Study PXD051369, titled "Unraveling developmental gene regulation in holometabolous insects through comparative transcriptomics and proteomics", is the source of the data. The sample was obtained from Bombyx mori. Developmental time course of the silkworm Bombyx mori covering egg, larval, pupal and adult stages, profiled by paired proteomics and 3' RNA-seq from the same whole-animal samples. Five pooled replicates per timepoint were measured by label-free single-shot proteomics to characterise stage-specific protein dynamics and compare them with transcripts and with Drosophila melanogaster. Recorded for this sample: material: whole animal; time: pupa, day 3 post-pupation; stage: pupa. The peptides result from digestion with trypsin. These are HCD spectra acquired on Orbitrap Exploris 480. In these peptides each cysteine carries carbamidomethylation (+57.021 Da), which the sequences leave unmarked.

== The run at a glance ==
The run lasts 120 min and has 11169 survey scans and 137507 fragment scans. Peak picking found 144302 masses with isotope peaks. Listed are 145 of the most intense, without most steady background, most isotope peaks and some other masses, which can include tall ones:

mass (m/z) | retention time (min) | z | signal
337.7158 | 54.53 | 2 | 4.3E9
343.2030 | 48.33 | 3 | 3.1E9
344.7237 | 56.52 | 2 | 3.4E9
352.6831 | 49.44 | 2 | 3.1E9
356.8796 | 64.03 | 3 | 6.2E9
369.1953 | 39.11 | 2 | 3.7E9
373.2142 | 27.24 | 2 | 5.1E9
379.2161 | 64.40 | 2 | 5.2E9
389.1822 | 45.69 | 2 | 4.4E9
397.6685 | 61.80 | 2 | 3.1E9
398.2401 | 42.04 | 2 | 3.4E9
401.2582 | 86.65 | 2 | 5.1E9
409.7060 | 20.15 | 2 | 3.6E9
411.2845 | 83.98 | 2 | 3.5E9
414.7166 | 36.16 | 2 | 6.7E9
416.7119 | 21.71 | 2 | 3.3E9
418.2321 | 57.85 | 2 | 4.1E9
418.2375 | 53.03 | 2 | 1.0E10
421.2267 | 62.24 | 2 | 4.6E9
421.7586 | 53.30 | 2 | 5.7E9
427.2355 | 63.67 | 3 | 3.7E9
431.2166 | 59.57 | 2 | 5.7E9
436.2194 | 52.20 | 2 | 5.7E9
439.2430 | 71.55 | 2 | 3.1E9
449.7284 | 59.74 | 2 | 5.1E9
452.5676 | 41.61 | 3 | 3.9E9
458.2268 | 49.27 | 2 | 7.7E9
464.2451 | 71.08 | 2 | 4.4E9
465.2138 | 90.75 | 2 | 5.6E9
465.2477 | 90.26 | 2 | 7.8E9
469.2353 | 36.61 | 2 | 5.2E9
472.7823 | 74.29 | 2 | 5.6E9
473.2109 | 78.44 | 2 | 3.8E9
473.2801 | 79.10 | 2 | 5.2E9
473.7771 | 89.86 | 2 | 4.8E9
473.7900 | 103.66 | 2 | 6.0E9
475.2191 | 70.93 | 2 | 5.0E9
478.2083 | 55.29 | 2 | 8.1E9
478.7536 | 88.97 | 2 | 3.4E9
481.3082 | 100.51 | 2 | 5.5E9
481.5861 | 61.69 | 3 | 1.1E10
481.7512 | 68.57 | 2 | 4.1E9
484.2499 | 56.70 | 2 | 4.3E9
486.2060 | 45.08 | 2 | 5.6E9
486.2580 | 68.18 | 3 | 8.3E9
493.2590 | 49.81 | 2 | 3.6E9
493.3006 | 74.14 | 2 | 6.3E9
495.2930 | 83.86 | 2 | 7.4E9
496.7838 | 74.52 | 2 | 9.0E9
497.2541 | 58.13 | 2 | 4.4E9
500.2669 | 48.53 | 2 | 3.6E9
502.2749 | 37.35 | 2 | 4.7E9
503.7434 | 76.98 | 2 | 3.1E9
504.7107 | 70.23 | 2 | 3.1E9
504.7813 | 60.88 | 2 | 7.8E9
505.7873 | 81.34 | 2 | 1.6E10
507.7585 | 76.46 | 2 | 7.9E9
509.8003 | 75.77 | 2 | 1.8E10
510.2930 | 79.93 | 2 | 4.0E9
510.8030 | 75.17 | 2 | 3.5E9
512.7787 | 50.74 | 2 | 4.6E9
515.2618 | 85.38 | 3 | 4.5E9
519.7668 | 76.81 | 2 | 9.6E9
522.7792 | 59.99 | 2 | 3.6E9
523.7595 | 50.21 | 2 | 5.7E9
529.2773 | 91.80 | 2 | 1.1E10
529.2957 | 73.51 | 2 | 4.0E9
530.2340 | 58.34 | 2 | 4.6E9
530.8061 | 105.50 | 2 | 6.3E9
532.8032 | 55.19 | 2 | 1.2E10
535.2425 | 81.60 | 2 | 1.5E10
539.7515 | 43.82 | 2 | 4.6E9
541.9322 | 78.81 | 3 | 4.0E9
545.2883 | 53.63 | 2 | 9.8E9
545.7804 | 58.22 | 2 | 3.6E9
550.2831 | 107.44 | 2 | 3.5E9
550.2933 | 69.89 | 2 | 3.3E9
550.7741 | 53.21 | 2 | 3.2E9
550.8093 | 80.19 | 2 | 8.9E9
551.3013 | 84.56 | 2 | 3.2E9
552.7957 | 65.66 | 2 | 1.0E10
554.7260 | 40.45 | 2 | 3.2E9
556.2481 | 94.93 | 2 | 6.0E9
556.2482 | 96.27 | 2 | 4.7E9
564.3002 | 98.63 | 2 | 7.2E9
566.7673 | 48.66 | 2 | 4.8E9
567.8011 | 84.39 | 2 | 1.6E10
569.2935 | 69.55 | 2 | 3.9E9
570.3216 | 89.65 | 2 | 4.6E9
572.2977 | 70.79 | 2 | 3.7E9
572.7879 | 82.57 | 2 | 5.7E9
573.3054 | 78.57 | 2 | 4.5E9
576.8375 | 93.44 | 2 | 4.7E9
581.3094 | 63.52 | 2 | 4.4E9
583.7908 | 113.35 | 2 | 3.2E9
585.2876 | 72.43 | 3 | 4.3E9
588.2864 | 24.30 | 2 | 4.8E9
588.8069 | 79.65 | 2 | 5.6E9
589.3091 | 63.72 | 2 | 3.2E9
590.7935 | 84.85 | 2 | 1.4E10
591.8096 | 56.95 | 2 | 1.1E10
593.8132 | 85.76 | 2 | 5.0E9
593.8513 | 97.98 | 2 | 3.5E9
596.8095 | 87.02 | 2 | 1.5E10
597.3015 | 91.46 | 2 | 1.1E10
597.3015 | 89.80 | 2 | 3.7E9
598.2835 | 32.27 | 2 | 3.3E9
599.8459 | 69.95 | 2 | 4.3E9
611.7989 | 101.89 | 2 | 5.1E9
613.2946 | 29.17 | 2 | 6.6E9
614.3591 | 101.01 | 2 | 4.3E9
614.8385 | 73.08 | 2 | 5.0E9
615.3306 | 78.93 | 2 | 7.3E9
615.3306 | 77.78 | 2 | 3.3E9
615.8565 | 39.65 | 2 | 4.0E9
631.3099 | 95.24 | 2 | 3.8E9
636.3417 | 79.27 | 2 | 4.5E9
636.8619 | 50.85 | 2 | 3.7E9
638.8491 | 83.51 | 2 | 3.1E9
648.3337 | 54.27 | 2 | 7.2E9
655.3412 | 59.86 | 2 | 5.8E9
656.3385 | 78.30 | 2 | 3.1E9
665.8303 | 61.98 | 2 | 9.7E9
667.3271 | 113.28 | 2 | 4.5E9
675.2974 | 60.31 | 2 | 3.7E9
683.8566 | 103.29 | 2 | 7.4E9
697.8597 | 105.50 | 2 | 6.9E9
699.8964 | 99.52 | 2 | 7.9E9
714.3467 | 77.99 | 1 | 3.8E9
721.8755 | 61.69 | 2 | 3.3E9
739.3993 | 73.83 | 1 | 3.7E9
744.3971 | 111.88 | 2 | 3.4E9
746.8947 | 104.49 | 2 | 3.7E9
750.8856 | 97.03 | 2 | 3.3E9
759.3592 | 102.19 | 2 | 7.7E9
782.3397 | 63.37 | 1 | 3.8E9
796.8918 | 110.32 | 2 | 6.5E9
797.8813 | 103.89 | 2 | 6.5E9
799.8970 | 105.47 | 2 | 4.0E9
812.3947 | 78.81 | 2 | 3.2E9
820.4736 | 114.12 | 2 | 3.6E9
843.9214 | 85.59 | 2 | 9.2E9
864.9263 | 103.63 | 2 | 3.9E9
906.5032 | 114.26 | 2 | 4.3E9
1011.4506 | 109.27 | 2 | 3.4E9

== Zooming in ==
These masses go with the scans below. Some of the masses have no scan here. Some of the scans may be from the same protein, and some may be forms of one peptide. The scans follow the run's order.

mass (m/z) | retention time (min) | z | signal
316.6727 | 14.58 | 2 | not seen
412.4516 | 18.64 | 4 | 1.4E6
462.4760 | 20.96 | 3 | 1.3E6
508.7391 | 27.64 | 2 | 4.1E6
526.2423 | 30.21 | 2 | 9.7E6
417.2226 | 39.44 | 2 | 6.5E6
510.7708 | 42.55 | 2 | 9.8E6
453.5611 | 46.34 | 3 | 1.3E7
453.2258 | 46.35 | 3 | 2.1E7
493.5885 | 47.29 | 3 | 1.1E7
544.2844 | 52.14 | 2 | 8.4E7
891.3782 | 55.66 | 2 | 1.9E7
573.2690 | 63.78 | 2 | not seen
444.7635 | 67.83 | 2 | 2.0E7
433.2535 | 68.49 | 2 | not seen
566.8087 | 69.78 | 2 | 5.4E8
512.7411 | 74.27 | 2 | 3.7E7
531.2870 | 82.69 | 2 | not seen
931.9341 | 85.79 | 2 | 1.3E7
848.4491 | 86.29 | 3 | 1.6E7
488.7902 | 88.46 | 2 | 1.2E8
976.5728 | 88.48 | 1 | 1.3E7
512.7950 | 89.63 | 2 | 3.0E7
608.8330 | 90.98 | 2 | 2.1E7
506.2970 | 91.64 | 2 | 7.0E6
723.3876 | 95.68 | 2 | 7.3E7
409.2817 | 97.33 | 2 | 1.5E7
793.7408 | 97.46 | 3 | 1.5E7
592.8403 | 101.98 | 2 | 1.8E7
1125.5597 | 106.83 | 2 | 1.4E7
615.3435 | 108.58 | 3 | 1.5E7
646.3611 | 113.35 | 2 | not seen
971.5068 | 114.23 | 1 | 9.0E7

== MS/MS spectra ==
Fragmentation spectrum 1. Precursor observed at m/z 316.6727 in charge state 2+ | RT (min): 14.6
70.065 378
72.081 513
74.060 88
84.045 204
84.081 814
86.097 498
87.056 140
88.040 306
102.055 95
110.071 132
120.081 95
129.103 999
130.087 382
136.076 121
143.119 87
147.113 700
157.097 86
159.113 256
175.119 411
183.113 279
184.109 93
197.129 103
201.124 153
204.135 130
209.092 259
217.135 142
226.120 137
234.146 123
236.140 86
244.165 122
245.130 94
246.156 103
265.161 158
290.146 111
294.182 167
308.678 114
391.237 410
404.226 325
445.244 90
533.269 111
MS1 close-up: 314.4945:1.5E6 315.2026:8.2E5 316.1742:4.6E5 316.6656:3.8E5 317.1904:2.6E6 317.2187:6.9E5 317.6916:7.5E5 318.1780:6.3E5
Putative IDs: {"KGGGEGK": "outside chance"}
Protein: Uncharacterized protein (A0A8R2M9H9), if the peptide is right
Fragment matches:
* 84.045 = imm(E-18)
* 84.081 = imm(K-17)
* 102.055 = imm(E)
* 129.103 = y1-18
* 130.087 = y1-17
* 147.113 = y1
* 204.135 = y2
* 226.120 = b3-17

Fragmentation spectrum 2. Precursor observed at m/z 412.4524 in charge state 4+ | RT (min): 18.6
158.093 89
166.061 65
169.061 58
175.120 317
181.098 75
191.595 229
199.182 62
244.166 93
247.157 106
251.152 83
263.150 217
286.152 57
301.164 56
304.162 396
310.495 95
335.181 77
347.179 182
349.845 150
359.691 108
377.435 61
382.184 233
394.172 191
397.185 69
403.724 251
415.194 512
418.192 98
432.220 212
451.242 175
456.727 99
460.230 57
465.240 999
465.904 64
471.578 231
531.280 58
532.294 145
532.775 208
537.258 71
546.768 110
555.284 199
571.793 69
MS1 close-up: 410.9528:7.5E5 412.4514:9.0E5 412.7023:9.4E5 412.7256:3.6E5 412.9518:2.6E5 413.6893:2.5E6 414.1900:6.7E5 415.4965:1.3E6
Putative IDs: not identified

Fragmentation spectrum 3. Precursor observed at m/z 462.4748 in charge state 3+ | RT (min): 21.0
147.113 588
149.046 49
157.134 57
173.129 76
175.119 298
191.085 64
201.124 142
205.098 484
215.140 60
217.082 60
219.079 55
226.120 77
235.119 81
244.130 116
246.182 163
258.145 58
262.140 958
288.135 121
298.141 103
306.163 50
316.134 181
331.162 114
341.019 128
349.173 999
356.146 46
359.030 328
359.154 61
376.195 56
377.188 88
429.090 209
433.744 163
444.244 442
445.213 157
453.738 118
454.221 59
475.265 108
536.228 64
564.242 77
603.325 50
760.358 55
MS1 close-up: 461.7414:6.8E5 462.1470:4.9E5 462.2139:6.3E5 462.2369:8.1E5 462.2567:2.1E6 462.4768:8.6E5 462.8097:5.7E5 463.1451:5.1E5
Putative IDs: none found

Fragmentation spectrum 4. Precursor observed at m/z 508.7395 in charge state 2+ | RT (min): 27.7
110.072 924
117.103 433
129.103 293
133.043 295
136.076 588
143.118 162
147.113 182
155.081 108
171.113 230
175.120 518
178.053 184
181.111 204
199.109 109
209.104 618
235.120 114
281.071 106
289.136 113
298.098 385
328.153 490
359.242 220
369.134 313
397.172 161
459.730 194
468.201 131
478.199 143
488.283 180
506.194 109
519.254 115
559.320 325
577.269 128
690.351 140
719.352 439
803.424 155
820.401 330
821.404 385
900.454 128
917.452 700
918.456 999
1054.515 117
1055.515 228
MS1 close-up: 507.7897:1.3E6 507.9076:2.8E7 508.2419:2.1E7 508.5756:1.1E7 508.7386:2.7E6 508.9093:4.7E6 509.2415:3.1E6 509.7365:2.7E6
Putative IDs: {"EAYNTYQK": "uncertain", "HACVRCGR as its M+1 isotope": "outside chance"}
Another sequence also explains some of the peaks.
Protein: RNA transcription, translation and transport factor protein (A0A8R1WPY2), if the peptide is right
Fragment matches for the leading candidate:
* 129.103 = y1-18
* 136.076 = imm(Y)
* 147.113 = y1
* 478.199 = b4
Likely interfering peptide: VCHAHPTCAEALR (3+), giving y1 175.120, y3 359.242, b4 468.201, y4 488.283, y5 559.320, y6 719.352, y7 820.401, y8 917.452, y9 1054.515

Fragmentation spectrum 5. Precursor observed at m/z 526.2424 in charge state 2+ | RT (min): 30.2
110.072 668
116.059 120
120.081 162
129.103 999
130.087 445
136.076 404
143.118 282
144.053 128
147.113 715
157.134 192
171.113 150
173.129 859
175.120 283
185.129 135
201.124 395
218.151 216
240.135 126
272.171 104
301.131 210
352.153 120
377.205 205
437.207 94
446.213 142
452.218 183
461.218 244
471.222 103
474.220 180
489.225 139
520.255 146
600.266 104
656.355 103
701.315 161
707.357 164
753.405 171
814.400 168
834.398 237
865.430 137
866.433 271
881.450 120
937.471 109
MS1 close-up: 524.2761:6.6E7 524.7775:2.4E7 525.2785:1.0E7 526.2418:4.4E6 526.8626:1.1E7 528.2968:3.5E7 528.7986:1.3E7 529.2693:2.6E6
Putative IDs: none found

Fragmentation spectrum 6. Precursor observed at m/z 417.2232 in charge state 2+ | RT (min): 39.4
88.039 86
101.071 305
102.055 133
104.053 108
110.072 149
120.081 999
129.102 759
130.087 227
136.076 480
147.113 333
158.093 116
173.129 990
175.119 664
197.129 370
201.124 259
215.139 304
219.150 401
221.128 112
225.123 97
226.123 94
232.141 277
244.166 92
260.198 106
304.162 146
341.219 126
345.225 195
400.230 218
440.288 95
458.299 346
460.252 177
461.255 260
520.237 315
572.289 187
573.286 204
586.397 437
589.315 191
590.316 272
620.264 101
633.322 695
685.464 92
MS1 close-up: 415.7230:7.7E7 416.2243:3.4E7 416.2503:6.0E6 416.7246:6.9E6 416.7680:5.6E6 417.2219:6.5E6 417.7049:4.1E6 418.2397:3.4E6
Putative IDs: {"SILSEER": "uncertain", "SIISGGGDK": "outside chance"}
Another sequence also explains some of the peaks.
Protein: D-2-hydroxyglutarate dehydrogenase, mitochondrial (A0A8R1WH46), if the peptide is right
Fragment matches for the leading candidate:
* 102.055 = imm(E)
* 158.093 = y1-17
* 173.129 = a2
* 175.119 = y1
* 201.124 = b2
* 304.162 = y2
* 520.237 = y4
* 633.322 = y5

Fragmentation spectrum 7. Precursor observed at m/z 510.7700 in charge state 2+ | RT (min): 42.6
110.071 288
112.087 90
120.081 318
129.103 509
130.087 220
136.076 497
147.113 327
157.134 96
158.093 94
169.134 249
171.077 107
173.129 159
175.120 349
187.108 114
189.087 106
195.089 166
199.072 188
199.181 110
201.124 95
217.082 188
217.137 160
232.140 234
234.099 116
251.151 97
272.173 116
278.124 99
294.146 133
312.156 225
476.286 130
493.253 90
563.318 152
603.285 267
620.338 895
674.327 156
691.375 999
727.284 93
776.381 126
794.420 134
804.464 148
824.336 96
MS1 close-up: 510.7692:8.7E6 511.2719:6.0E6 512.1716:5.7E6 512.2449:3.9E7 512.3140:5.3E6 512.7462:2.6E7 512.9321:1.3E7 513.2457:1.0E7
Putative IDs: {"ESIAGSSLTR": "secure"}
Protein: D-2-hydroxyglutarate dehydrogenase, mitochondrial (A0A8R1WH46)
Fragment matches:
* 112.087 = imm(R-17)
* 158.093 = y1-17
* 175.120 = y1
* 189.087 = a2
* 199.072 = b2-18
* 217.082 = b2
* 312.156 = b3-18
* 476.286 = y4
* 563.318 = y5
* 620.338 = y6
* 691.375 = y7
* 804.464 = y8

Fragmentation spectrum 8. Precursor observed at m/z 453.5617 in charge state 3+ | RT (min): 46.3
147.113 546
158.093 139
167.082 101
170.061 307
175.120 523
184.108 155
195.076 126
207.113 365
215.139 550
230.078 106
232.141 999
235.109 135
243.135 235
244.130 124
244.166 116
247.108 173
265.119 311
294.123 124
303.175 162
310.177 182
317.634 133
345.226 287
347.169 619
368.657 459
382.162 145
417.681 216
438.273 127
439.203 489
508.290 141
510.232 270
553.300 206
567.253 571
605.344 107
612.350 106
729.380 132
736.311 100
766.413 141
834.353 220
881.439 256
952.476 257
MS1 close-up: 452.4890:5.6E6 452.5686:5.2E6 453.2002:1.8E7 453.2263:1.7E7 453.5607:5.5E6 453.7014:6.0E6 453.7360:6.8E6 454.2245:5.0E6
Putative IDs: {"LEYADNVDKYK as its M+1 isotope": "secure"}
Protein: RNA transcription, translation and transport factor protein (A0A8R1WPY2)
Fragment matches:
* 147.113 = y1
* 215.139 = a2
* 243.135 = b2
* 310.177 = y2
* 438.273 = y3
* 553.300 = y4
* 766.413 = y6
* 881.439 = y7
* 952.476 = y8

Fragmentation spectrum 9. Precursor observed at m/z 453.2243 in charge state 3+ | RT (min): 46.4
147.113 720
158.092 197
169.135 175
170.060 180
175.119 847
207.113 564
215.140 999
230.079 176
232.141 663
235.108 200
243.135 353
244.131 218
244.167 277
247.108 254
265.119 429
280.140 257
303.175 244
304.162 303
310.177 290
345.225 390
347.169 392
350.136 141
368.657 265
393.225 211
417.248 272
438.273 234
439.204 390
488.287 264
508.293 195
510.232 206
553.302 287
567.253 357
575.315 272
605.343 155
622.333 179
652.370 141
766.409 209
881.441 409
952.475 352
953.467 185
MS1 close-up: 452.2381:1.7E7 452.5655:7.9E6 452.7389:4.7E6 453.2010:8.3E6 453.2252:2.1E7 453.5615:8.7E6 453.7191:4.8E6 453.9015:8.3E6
Putative IDs: {"LEYADNVDKYK": "probable"}
Protein: RNA transcription, translation and transport factor protein (A0A8R1WPY2)
Fragment matches:
* 147.113 = y1
* 215.140 = a2
* 243.135 = b2
* 310.177 = y2
* 350.136 = internal YAD
* 438.273 = y3
* 553.302 = y4
* 652.370 = y5
* 766.409 = y6
* 881.441 = y7
* 952.475 = y8

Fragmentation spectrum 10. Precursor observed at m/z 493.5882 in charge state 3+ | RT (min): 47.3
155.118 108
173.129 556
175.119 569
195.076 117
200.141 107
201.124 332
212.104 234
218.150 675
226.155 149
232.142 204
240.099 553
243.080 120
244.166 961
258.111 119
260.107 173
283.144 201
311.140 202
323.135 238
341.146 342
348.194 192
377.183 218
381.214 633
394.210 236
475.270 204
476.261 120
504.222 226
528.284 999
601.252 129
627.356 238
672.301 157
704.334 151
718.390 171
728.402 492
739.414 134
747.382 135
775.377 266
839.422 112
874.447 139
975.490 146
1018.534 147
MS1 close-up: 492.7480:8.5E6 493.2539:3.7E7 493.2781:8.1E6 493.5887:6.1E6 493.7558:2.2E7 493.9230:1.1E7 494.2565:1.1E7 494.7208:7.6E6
Putative IDs: {"VCTVASIGPHPDPK as its M+1 isotope": "favoured"}
Protein: RNA transcription, translation and transport factor protein (A0A8R1WPY2), if the peptide is right
Fragment matches:
* 226.155 = y2-18
* 244.166 = y2
* 260.107 = b2
* 747.382 = y7
* 1018.534 = y10

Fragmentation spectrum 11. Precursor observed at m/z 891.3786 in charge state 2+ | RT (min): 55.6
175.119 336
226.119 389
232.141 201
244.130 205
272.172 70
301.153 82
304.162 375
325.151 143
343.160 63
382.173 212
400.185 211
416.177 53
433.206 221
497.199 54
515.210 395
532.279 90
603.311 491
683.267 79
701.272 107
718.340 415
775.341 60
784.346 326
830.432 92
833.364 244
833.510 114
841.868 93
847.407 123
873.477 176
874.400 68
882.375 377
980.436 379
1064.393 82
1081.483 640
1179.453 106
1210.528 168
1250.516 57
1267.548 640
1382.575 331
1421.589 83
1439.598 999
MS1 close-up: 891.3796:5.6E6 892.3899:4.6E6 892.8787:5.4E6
Putative IDs: {"[Acetyl]-GDKGDGETFDDAVEER": "secure"}
Protein: Histone-binding protein RBBP4-like N-terminal domain-containing protein (A0A8R2M7K3)
Fragment matches:
* 175.119 = y1
* 244.130 = internal DK
* 301.153 = internal DKG
* 304.162 = y2
* 325.151 = b3-18
* 343.160 = b3
* 382.173 = b4-18
* 400.185 = b4
* 416.177 = y3-17
* 433.206 = y3
* 497.199 = b5-18
* 515.210 = b5
* 532.279 = y4
* 603.311 = y5
* 683.267 = b7-18
* 701.272 = b7
* 718.340 = y6
* 775.341 = y14-18^2
* 784.346 = y14^2
* 833.364 = y7
* 841.868 = y15^2
* 882.375 = prec-18^2
* 980.436 = y8
* 1081.483 = y9
* 1179.453 = b11
* 1210.528 = y10
* 1250.516 = y11-17
* 1267.548 = y11
* 1382.575 = y12
* 1421.589 = y13-18
* 1439.598 = y13

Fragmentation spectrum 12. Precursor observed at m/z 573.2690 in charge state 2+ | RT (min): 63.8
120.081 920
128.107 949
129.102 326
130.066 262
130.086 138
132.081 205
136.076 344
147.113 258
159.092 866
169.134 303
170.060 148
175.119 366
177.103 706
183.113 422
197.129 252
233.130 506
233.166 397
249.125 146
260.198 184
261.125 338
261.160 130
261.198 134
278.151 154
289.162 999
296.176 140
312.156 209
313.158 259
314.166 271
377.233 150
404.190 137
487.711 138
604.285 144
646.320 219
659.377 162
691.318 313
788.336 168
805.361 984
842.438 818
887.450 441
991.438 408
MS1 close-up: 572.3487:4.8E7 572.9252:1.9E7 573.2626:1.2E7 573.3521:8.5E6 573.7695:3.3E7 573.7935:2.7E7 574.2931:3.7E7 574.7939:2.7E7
Putative IDs: no reliable match

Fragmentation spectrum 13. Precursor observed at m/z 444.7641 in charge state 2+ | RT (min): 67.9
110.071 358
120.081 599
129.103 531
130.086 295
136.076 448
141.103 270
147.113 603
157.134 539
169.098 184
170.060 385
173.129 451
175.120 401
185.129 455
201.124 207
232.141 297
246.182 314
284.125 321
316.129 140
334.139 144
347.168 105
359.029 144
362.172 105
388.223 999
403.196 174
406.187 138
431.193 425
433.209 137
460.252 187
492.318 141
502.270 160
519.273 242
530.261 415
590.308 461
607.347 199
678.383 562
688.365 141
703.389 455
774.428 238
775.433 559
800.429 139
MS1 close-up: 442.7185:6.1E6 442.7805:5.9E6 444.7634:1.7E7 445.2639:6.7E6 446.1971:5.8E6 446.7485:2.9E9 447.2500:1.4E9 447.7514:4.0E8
Putative IDs: {"IPADFVVK": "secure"}
Protein: L-dopachrome isomerase (692890, Q2F5Y8)
Fragment matches:
* 120.081 = imm(F)
* 129.103 = y1-18
* 130.086 = y1-17
* 147.113 = y1
* 246.182 = y2
* 284.125 = internal PAD
* 334.139 = internal ADF
* 362.172 = internal DFV
* 388.223 = y7^2
* 431.193 = internal PADF
* 433.209 = internal ADFV
* 492.318 = y4
* 530.261 = internal PADFV
* 607.347 = y5
* 678.383 = y6
* 775.433 = y7

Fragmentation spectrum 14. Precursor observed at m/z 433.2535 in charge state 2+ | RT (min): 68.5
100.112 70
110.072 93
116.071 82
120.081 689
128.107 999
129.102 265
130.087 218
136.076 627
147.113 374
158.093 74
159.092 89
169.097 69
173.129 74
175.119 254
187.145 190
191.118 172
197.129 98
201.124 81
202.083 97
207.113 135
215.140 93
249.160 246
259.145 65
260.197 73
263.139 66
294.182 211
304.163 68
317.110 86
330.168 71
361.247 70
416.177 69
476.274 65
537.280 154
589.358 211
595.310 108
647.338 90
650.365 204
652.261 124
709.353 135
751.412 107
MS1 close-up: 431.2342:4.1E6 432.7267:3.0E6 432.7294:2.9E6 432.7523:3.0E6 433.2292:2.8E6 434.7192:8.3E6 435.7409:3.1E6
Putative IDs: {"YIIDTLK": "probable"}
Protein: Pre-rRNA-processing protein Ipi1 N-terminal domain-containing protein (A0A8R2ARH0)
Fragment matches:
* 129.102 = y1-18
* 130.087 = y1-17
* 136.076 = imm(Y)
* 147.113 = y1
* 249.160 = a2
* 259.145 = b2-18
* 260.197 = y2
* 330.168 = internal IDT
* 361.247 = y3
* 476.274 = y4
* 589.358 = y5

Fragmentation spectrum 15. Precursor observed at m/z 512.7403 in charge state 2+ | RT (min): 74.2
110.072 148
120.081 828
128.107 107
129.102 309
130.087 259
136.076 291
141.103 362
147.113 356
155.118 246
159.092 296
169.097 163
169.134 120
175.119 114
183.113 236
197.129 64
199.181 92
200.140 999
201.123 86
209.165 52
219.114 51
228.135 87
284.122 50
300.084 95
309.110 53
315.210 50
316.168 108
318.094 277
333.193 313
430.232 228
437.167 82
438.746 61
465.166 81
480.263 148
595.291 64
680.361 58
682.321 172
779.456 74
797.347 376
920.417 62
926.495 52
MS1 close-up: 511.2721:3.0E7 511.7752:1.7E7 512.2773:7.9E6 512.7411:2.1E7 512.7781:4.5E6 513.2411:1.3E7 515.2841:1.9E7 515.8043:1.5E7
Putative IDs: {"NIDSDFWK": "secure"}
Protein: RNA transcription, translation and transport factor protein (A0A8R1WPY2)
Fragment matches:
* 120.081 = imm(F)
* 129.102 = y1-18
* 130.087 = y1-17
* 147.113 = y1
* 159.092 = imm(W)
* 200.140 = a2
* 228.135 = b2
* 300.084 = internal DSD-18
* 316.168 = y2-17
* 318.094 = internal DSD
* 333.193 = y2
* 465.166 = internal DSDF
* 480.263 = y3
* 595.291 = y4
* 682.321 = y5
* 797.347 = y6

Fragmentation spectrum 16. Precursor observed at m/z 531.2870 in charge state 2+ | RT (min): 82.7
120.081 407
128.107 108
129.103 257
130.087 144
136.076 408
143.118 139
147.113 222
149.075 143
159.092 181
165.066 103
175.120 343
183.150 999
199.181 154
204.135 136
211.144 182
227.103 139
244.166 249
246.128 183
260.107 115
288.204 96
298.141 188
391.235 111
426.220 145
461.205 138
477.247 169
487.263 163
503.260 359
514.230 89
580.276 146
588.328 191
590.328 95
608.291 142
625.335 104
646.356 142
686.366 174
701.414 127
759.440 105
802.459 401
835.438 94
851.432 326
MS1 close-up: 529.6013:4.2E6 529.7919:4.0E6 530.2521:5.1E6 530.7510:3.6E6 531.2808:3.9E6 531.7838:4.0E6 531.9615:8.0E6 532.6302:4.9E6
Putative IDs: {"MQTIWNLR": "probable"}
Protein: D-2-hydroxyglutarate dehydrogenase, mitochondrial (A0A8R1WH46)
Fragment matches:
* 159.092 = imm(W)
* 175.120 = y1
* 260.107 = b2
* 288.204 = y2
* 588.328 = y4
* 701.414 = y5
* 802.459 = y6

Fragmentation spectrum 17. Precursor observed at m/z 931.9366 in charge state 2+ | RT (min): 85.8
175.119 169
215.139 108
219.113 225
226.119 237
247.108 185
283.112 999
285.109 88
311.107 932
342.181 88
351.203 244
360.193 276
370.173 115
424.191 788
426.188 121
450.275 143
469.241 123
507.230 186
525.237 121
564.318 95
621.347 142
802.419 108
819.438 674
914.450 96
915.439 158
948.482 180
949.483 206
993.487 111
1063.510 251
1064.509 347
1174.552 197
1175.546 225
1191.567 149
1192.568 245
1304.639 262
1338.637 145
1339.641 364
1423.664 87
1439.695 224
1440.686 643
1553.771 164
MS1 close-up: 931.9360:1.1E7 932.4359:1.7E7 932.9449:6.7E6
Putative IDs: {"M[Oxidation]YITFQDEPTGNVGFK": "secure"}
Protein: L-dopachrome isomerase (692890, Q2F5Y8)
Fragment matches:
* 215.139 = internal IT
* 247.108 = b2-64
* 283.112 = a2
* 311.107 = b2
* 351.203 = y3
* 360.193 = b3-64
* 370.173 = internal PTGN
* 424.191 = b3
* 450.275 = y4
* 469.241 = internal PTGNV
* 507.230 = b4-18
* 525.237 = b4
* 564.318 = y5
* 802.419 = y8-17
* 819.438 = y8
* 948.482 = y9
* 949.483 = y9 iso1
* 1063.510 = y10
* 1174.552 = y11-17
* 1175.546 = y11-17 iso1
* 1191.567 = y11
* 1338.637 = y12
* 1439.695 = y13

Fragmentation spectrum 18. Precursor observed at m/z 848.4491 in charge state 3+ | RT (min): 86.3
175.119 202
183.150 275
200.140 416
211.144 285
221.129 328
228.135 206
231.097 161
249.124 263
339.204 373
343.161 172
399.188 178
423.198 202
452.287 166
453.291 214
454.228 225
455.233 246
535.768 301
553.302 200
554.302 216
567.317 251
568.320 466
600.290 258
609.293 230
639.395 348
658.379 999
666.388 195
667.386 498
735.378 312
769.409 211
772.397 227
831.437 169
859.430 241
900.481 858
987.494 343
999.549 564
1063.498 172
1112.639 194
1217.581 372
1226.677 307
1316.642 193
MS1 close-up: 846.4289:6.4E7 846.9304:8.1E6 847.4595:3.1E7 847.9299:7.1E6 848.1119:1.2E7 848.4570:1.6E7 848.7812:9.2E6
Putative IDs: {"TSPHPEPLQTEVNLVNQPSDVLK as its M+1 isotope": "probable"}
Protein: RNA transcription, translation and transport factor protein (A0A8R1WPY2)
Fragment matches:
* 183.150 = internal PL-28
* 200.140 = internal NL-28
* 211.144 = internal PL
* 228.135 = internal NL
* 231.097 = internal TE
* 339.204 = internal PLQ
* 343.161 = internal EVN
* 399.188 = internal PSDV
* 423.198 = b4
* 535.768 = b10-18^2
* 600.290 = b11-18^2
* 609.293 = b11^2
* 658.379 = y6
* 769.409 = y7-17
* 772.397 = b14^2
* 831.437 = a8
* 859.430 = b8
* 900.481 = y8
* 987.494 = b9
* 999.549 = y9
* 1112.639 = y10
* 1217.581 = b11
* 1226.677 = y11
* 1316.642 = b12

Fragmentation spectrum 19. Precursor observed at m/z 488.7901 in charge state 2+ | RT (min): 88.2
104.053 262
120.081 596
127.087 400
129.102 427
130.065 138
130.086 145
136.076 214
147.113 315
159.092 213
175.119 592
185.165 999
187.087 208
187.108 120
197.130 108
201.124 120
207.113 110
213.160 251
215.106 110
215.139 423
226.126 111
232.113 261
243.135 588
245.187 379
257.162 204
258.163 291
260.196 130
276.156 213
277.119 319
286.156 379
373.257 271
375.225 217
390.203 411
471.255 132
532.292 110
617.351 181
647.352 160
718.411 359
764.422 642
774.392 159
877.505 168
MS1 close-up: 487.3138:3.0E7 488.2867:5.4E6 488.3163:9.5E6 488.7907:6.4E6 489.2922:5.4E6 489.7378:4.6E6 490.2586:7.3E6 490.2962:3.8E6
Putative IDs: {"VLFELVEK": "secure"}
Protein: L-dopachrome isomerase (692890, Q2F5Y8)
Fragment matches:
* 120.081 = imm(F)
* 129.102 = y1-18
* 130.086 = y1-17
* 147.113 = y1
* 185.165 = a2
* 213.160 = b2
* 276.156 = y2
* 375.225 = y3
* 390.203 = internal LFE
* 617.351 = y5
* 764.422 = y6
* 877.505 = y7

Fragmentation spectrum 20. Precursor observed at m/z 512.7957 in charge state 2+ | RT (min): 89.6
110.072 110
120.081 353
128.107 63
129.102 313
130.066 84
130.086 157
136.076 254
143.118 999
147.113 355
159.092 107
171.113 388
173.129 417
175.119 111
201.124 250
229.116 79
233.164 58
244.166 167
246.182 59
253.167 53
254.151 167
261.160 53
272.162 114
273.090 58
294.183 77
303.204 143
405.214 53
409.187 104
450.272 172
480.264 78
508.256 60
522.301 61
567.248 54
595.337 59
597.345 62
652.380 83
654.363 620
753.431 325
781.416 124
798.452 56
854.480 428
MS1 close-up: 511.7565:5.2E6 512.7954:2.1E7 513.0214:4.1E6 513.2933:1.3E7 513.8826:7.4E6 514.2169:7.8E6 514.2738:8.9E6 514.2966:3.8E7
Putative IDs: {"AVTVGFFGVK": "secure"}
Protein: D-2-hydroxyglutarate dehydrogenase, mitochondrial (A0A8R1WH46)
Fragment matches:
* 120.081 = imm(F)
* 129.102 = y1-18
* 130.086 = y1-17
* 143.118 = a2
* 147.113 = y1
* 171.113 = b2
* 173.129 = internal VT-28
* 201.124 = internal VT
* 244.166 = a3
* 246.182 = y2
* 254.151 = b3-18
* 272.162 = b3
* 303.204 = y3
* 405.214 = internal TVGF
* 409.187 = internal GFFG
* 450.272 = y4
* 597.345 = y5
* 654.363 = y6
* 753.431 = y7
* 854.480 = y8

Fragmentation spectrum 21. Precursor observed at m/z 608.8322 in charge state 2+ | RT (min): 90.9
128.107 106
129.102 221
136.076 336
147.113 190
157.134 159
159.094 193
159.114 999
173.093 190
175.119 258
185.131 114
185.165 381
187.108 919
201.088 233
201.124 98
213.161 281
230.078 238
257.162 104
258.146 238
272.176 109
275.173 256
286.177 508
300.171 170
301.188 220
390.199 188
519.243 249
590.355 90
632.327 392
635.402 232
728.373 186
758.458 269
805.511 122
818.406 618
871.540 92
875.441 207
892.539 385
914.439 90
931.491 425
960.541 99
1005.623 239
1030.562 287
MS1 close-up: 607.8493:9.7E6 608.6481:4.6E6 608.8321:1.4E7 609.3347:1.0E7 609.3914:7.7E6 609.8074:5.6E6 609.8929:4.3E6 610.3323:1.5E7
Putative IDs: {"SVVLWLEDQK": "secure"}
Protein: RNA transcription, translation and transport factor protein (A0A8R1WPY2)
Fragment matches:
* 129.102 = y1-18
* 147.113 = y1
* 159.094 = imm(W)
* 159.114 = a2
* 187.108 = b2
* 257.162 = y2-18
* 258.146 = y2-17
* 272.176 = internal LW-28
* 275.173 = y2
* 286.177 = b3
* 300.171 = internal LW
* 390.199 = y3
* 519.243 = y4
* 632.327 = y5
* 818.406 = y6
* 931.491 = y7
* 1030.562 = y8
Likely interfering peptide: VLISGLPLHIR (2+), giving y1 175.119, b2 213.161, y5 635.402, y7 805.511, y8 892.539, y9 1005.623

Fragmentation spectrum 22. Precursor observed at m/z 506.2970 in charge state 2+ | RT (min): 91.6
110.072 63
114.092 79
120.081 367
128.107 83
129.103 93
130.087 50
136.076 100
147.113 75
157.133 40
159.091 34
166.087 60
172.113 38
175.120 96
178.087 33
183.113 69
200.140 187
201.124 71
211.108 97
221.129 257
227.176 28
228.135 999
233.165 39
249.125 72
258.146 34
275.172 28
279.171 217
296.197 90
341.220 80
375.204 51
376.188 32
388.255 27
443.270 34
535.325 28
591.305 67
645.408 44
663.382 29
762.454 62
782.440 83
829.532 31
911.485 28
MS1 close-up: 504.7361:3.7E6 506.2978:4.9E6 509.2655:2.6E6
Putative IDs: none found

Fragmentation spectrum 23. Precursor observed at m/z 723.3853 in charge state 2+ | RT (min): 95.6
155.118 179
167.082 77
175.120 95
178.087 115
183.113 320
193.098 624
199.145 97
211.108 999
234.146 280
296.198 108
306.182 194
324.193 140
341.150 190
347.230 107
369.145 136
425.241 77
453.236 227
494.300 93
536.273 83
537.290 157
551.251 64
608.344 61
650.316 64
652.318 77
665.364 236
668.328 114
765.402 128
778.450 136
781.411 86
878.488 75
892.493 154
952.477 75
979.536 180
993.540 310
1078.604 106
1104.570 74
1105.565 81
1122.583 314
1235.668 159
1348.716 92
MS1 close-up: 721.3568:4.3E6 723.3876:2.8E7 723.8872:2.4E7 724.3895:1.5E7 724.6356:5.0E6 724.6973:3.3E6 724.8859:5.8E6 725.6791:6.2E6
Putative IDs: no peptide assigned

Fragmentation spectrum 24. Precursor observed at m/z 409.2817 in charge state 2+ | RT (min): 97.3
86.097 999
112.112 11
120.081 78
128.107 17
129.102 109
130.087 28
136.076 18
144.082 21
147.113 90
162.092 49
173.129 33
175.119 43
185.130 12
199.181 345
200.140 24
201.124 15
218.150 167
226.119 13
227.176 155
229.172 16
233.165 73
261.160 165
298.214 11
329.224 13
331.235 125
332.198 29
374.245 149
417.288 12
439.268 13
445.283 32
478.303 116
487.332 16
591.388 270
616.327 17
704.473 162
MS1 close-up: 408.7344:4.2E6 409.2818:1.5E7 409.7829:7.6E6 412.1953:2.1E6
Putative IDs: {"ILLFIAK": "probable", "ILLFLAK": "outside chance"}
Leucine and isoleucine cannot be told apart here.
Protein: Notch-like protein (692894, Q2F5X6)
Fragment matches for the leading candidate:
* 86.097 = imm(L/I)
* 120.081 = imm(F)
* 129.102 = y1-18
* 130.087 = y1-17
* 147.113 = y1
* 185.130 = internal IA
* 199.181 = a2
* 200.140 = y2-18
* 201.124 = y2-17
* 218.150 = y2
* 227.176 = b2
* 233.165 = internal LF-28
* 261.160 = internal LF
* 331.235 = y3
* 332.198 = internal FIA
* 374.245 = internal LLF
* 445.283 = internal LFIA
* 478.303 = y4
* 487.332 = b4
* 591.388 = y5
* 704.473 = y6

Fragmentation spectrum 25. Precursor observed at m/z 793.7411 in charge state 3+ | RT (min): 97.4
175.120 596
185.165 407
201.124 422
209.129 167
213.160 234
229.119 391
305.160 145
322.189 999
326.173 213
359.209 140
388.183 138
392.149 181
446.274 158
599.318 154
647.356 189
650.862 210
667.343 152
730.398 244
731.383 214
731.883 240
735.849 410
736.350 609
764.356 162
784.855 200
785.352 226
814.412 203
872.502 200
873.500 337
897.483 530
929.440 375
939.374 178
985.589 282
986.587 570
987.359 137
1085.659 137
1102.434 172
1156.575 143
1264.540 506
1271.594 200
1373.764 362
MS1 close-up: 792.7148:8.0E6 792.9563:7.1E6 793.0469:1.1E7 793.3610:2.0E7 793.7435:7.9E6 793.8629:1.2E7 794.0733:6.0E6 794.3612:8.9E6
Putative IDs: {"KAPNVVSSNPLDNLDFSSQAFK as its M+1 isotope": "probable"}
Protein: RNA transcription, translation and transport factor protein (A0A8R1WPY2)
Fragment matches:
* 667.343 = y6
* 814.412 = y7
* 897.483 = b9
* 929.440 = y8
* 1156.575 = y10
* 1271.594 = y11

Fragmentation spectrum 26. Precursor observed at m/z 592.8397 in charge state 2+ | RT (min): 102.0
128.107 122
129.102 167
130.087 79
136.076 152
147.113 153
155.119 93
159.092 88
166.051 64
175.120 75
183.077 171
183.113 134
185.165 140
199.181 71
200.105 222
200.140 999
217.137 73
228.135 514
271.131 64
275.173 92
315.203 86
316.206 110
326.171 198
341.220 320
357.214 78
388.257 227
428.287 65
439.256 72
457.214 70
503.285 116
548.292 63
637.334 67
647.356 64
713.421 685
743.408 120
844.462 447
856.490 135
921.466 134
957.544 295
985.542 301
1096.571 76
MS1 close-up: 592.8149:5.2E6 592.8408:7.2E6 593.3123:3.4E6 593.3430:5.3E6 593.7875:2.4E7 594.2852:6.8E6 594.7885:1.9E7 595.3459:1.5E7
Putative IDs: {"NLIMPLDLGAK": "secure"}
Protein: D-2-hydroxyglutarate dehydrogenase, mitochondrial (A0A8R1WH46)
Fragment matches:
* 129.102 = y1-18
* 130.087 = y1-17
* 147.113 = y1
* 200.140 = a2
* 228.135 = b2
* 275.173 = y3
* 326.171 = internal PLD
* 341.220 = b3
* 357.214 = y7^2
* 388.257 = y4
* 439.256 = internal PLDL
* 457.214 = internal MPLD
* 503.285 = y5
* 713.421 = y7
* 844.462 = y8
* 957.544 = y9

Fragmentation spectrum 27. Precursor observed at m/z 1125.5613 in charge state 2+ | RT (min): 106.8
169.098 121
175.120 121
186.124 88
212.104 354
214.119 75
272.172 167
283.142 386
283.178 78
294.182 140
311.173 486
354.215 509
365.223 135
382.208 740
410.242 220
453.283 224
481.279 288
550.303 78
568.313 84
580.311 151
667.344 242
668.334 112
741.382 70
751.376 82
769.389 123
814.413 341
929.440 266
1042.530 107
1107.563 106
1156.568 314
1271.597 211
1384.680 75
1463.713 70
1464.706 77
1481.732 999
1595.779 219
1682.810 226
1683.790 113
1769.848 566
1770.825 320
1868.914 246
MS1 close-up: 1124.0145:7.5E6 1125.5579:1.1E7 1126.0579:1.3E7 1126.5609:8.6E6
Putative IDs: {"APNVVSSNPLDNLDFSSQAFK": "secure"}
Protein: RNA transcription, translation and transport factor protein (A0A8R1WPY2)
Fragment matches:
* 169.098 = b2
* 186.124 = internal NV-28
* 212.104 = internal PN
* 214.119 = internal NV
* 283.142 = b3
* 294.182 = y2
* 311.173 = internal PNV
* 354.215 = a4
* 365.223 = y3
* 382.208 = b4
* 410.242 = internal PNVV
* 453.283 = a5
* 481.279 = b5
* 550.303 = b6-18
* 568.313 = b6
* 580.311 = y5
* 667.344 = y6
* 751.376 = b8-18
* 769.389 = b8
* 814.413 = y7
* 929.440 = y8
* 1042.530 = y9
* 1156.568 = y10
* 1271.597 = y11
* 1384.680 = y12
* 1463.713 = y13-18
* 1464.706 = y13-17
* 1481.732 = y13
* 1595.779 = y14
* 1682.810 = y15
* 1769.848 = y16
* 1868.914 = y17

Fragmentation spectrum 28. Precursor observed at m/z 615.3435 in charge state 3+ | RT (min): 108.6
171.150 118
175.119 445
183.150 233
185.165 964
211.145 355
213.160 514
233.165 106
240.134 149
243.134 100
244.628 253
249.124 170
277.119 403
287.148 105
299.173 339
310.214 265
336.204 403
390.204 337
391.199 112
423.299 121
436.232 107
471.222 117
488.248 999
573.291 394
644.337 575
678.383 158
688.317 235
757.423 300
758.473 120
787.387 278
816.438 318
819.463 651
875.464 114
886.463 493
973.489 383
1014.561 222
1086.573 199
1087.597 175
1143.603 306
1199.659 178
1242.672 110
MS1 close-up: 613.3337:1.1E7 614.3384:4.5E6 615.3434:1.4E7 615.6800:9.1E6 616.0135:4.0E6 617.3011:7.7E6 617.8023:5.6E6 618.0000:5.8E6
Against scan 19, this peptide measures about 867.44 Da heavier. Shared peaks include scan 19's b2. Shifted by that mass: that scan's y1 to 1014.561 (y9 here), y2 to 1143.603 (y10 here), y3 to 1242.672 (y11 here).
Putative IDs: {"VLFELVEKELGVPTDR": "secure"}
Protein: L-dopachrome isomerase (692890, Q2F5Y8)
Fragment matches:
* 175.119 = y1
* 185.165 = a2
* 213.160 = b2
* 243.134 = internal EL
* 244.628 = y4^2
* 249.124 = internal FE-28
* 277.119 = internal FE
* 390.204 = internal LFE
* 391.199 = y3
* 471.222 = y4-17
* 488.248 = y4
* 644.337 = y6
* 678.383 = y12^2
* 757.423 = y7
* 816.438 = y14^2
* 886.463 = y8
* 1014.561 = y9
* 1087.597 = b9
* 1143.603 = y10
* 1242.672 = y11

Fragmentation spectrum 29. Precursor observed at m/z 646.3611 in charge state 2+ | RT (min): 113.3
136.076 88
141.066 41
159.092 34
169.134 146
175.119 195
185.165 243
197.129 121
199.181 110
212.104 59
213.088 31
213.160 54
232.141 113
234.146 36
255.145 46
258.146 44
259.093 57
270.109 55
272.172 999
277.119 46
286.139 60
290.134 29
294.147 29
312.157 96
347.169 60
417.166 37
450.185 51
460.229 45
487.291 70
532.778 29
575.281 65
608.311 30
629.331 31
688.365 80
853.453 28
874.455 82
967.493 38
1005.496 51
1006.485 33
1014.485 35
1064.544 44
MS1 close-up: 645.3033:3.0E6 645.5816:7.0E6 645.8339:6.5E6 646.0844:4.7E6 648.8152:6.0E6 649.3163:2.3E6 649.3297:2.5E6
Putative IDs: {"IIPNFLDMISK as its M+1 isotope": "favoured"}
Protein: Pre-rRNA-processing protein Ipi1 N-terminal domain-containing protein (A0A8R2ARH0), if the peptide is right
Fragment matches:
* 199.181 = a2
* 234.146 = y2
* 532.778 = y9^2
* 853.453 = y7
* 967.493 = y8
* 1064.544 = y9

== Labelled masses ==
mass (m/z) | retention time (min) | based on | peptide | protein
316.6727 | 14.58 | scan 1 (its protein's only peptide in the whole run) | KGGGEGK (only a guess) | Uncharacterized protein (A0A8R2M9H9), if the peptide is right (rests on one peptide)
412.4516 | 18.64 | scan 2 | unassigned | -
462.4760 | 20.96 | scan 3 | unassigned | -
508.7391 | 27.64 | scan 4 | EAYNTYQK (uncertain) | RNA transcription, translation and transport factor protein (A0A8R1WPY2), if the peptide is right
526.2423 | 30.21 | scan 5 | unassigned | -
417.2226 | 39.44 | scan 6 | SILSEER (uncertain) | D-2-hydroxyglutarate dehydrogenase, mitochondrial (A0A8R1WH46), if the peptide is right
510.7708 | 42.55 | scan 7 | ESIAGSSLTR | D-2-hydroxyglutarate dehydrogenase, mitochondrial (A0A8R1WH46)
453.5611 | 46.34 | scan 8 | LEYADNVDKYK as its M+1 isotope | RNA transcription, translation and transport factor protein (A0A8R1WPY2)
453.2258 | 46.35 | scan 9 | LEYADNVDKYK | RNA transcription, translation and transport factor protein (A0A8R1WPY2)
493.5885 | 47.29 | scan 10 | VCTVASIGPHPDPK as its M+1 isotope (uncertain) | RNA transcription, translation and transport factor protein (A0A8R1WPY2), if the peptide is right
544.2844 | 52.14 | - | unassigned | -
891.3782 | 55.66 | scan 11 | [Acetyl]-GDKGDGETFDDAVEER | Histone-binding protein RBBP4-like N-terminal domain-containing protein (A0A8R2M7K3)
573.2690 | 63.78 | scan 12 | unassigned | -
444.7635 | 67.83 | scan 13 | IPADFVVK | L-dopachrome isomerase (Q2F5Y8)
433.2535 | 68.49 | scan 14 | YIIDTLK | Pre-rRNA-processing protein Ipi1 N-terminal domain-containing protein (A0A8R2ARH0)
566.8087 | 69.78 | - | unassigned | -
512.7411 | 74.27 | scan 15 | NIDSDFWK | RNA transcription, translation and transport factor protein (A0A8R1WPY2)
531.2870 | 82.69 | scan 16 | MQTIWNLR | D-2-hydroxyglutarate dehydrogenase, mitochondrial (A0A8R1WH46)
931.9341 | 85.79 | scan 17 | M[Oxidation]YITFQDEPTGNVGFK | L-dopachrome isomerase (Q2F5Y8)
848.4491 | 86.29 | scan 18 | TSPHPEPLQTEVNLVNQPSDVLK as its M+1 isotope | RNA transcription, translation and transport factor protein (A0A8R1WPY2)
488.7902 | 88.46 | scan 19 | VLFELVEK | L-dopachrome isomerase (Q2F5Y8)
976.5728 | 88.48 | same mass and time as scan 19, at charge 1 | VLFELVEK | L-dopachrome isomerase (Q2F5Y8)
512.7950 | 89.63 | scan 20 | AVTVGFFGVK | D-2-hydroxyglutarate dehydrogenase, mitochondrial (A0A8R1WH46)
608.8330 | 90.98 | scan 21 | SVVLWLEDQK | RNA transcription, translation and transport factor protein (A0A8R1WPY2)
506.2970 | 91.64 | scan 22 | unassigned | -
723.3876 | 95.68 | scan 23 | unassigned | -
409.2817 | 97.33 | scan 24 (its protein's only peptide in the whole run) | ILLFIAK | Notch-like protein (Q2F5X6) (rests on one peptide)
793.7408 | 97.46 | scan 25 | KAPNVVSSNPLDNLDFSSQAFK as its M+1 isotope | RNA transcription, translation and transport factor protein (A0A8R1WPY2)
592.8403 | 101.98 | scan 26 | NLIMPLDLGAK | D-2-hydroxyglutarate dehydrogenase, mitochondrial (A0A8R1WH46)
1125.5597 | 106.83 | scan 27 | APNVVSSNPLDNLDFSSQAFK | RNA transcription, translation and transport factor protein (A0A8R1WPY2)
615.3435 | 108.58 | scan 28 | VLFELVEKELGVPTDR | L-dopachrome isomerase (Q2F5Y8)
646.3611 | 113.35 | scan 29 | IIPNFLDMISK as its M+1 isotope (uncertain) | Pre-rRNA-processing protein Ipi1 N-terminal domain-containing protein (A0A8R2ARH0), if the peptide is right
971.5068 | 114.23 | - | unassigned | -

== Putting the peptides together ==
- Scans 7, 16, 20 and 26: 4 peptides of D-2-hydroxyglutarate dehydrogenase, mitochondrial (A0A8R1WH46). These scans cover residues 170-180, 263-272 and 364-381 of its 505 residues. Scan 6 may belong here too.
- Scans 8, 9, 15, 18, 21, 25 and 27: 6 peptides of RNA transcription, translation and transport factor protein (A0A8R1WPY2). These scans cover residues 30-39, 53-60, 93-103, 112-133 and 164-186 of its 225 residues. Scans 4 and 10 may belong here too.
- Scans 13, 17, 19 and 28: 4 peptides of L-dopachrome isomerase (692890, Q2F5Y8). These scans cover residues 15-22 and 79-110 of its 119 residues.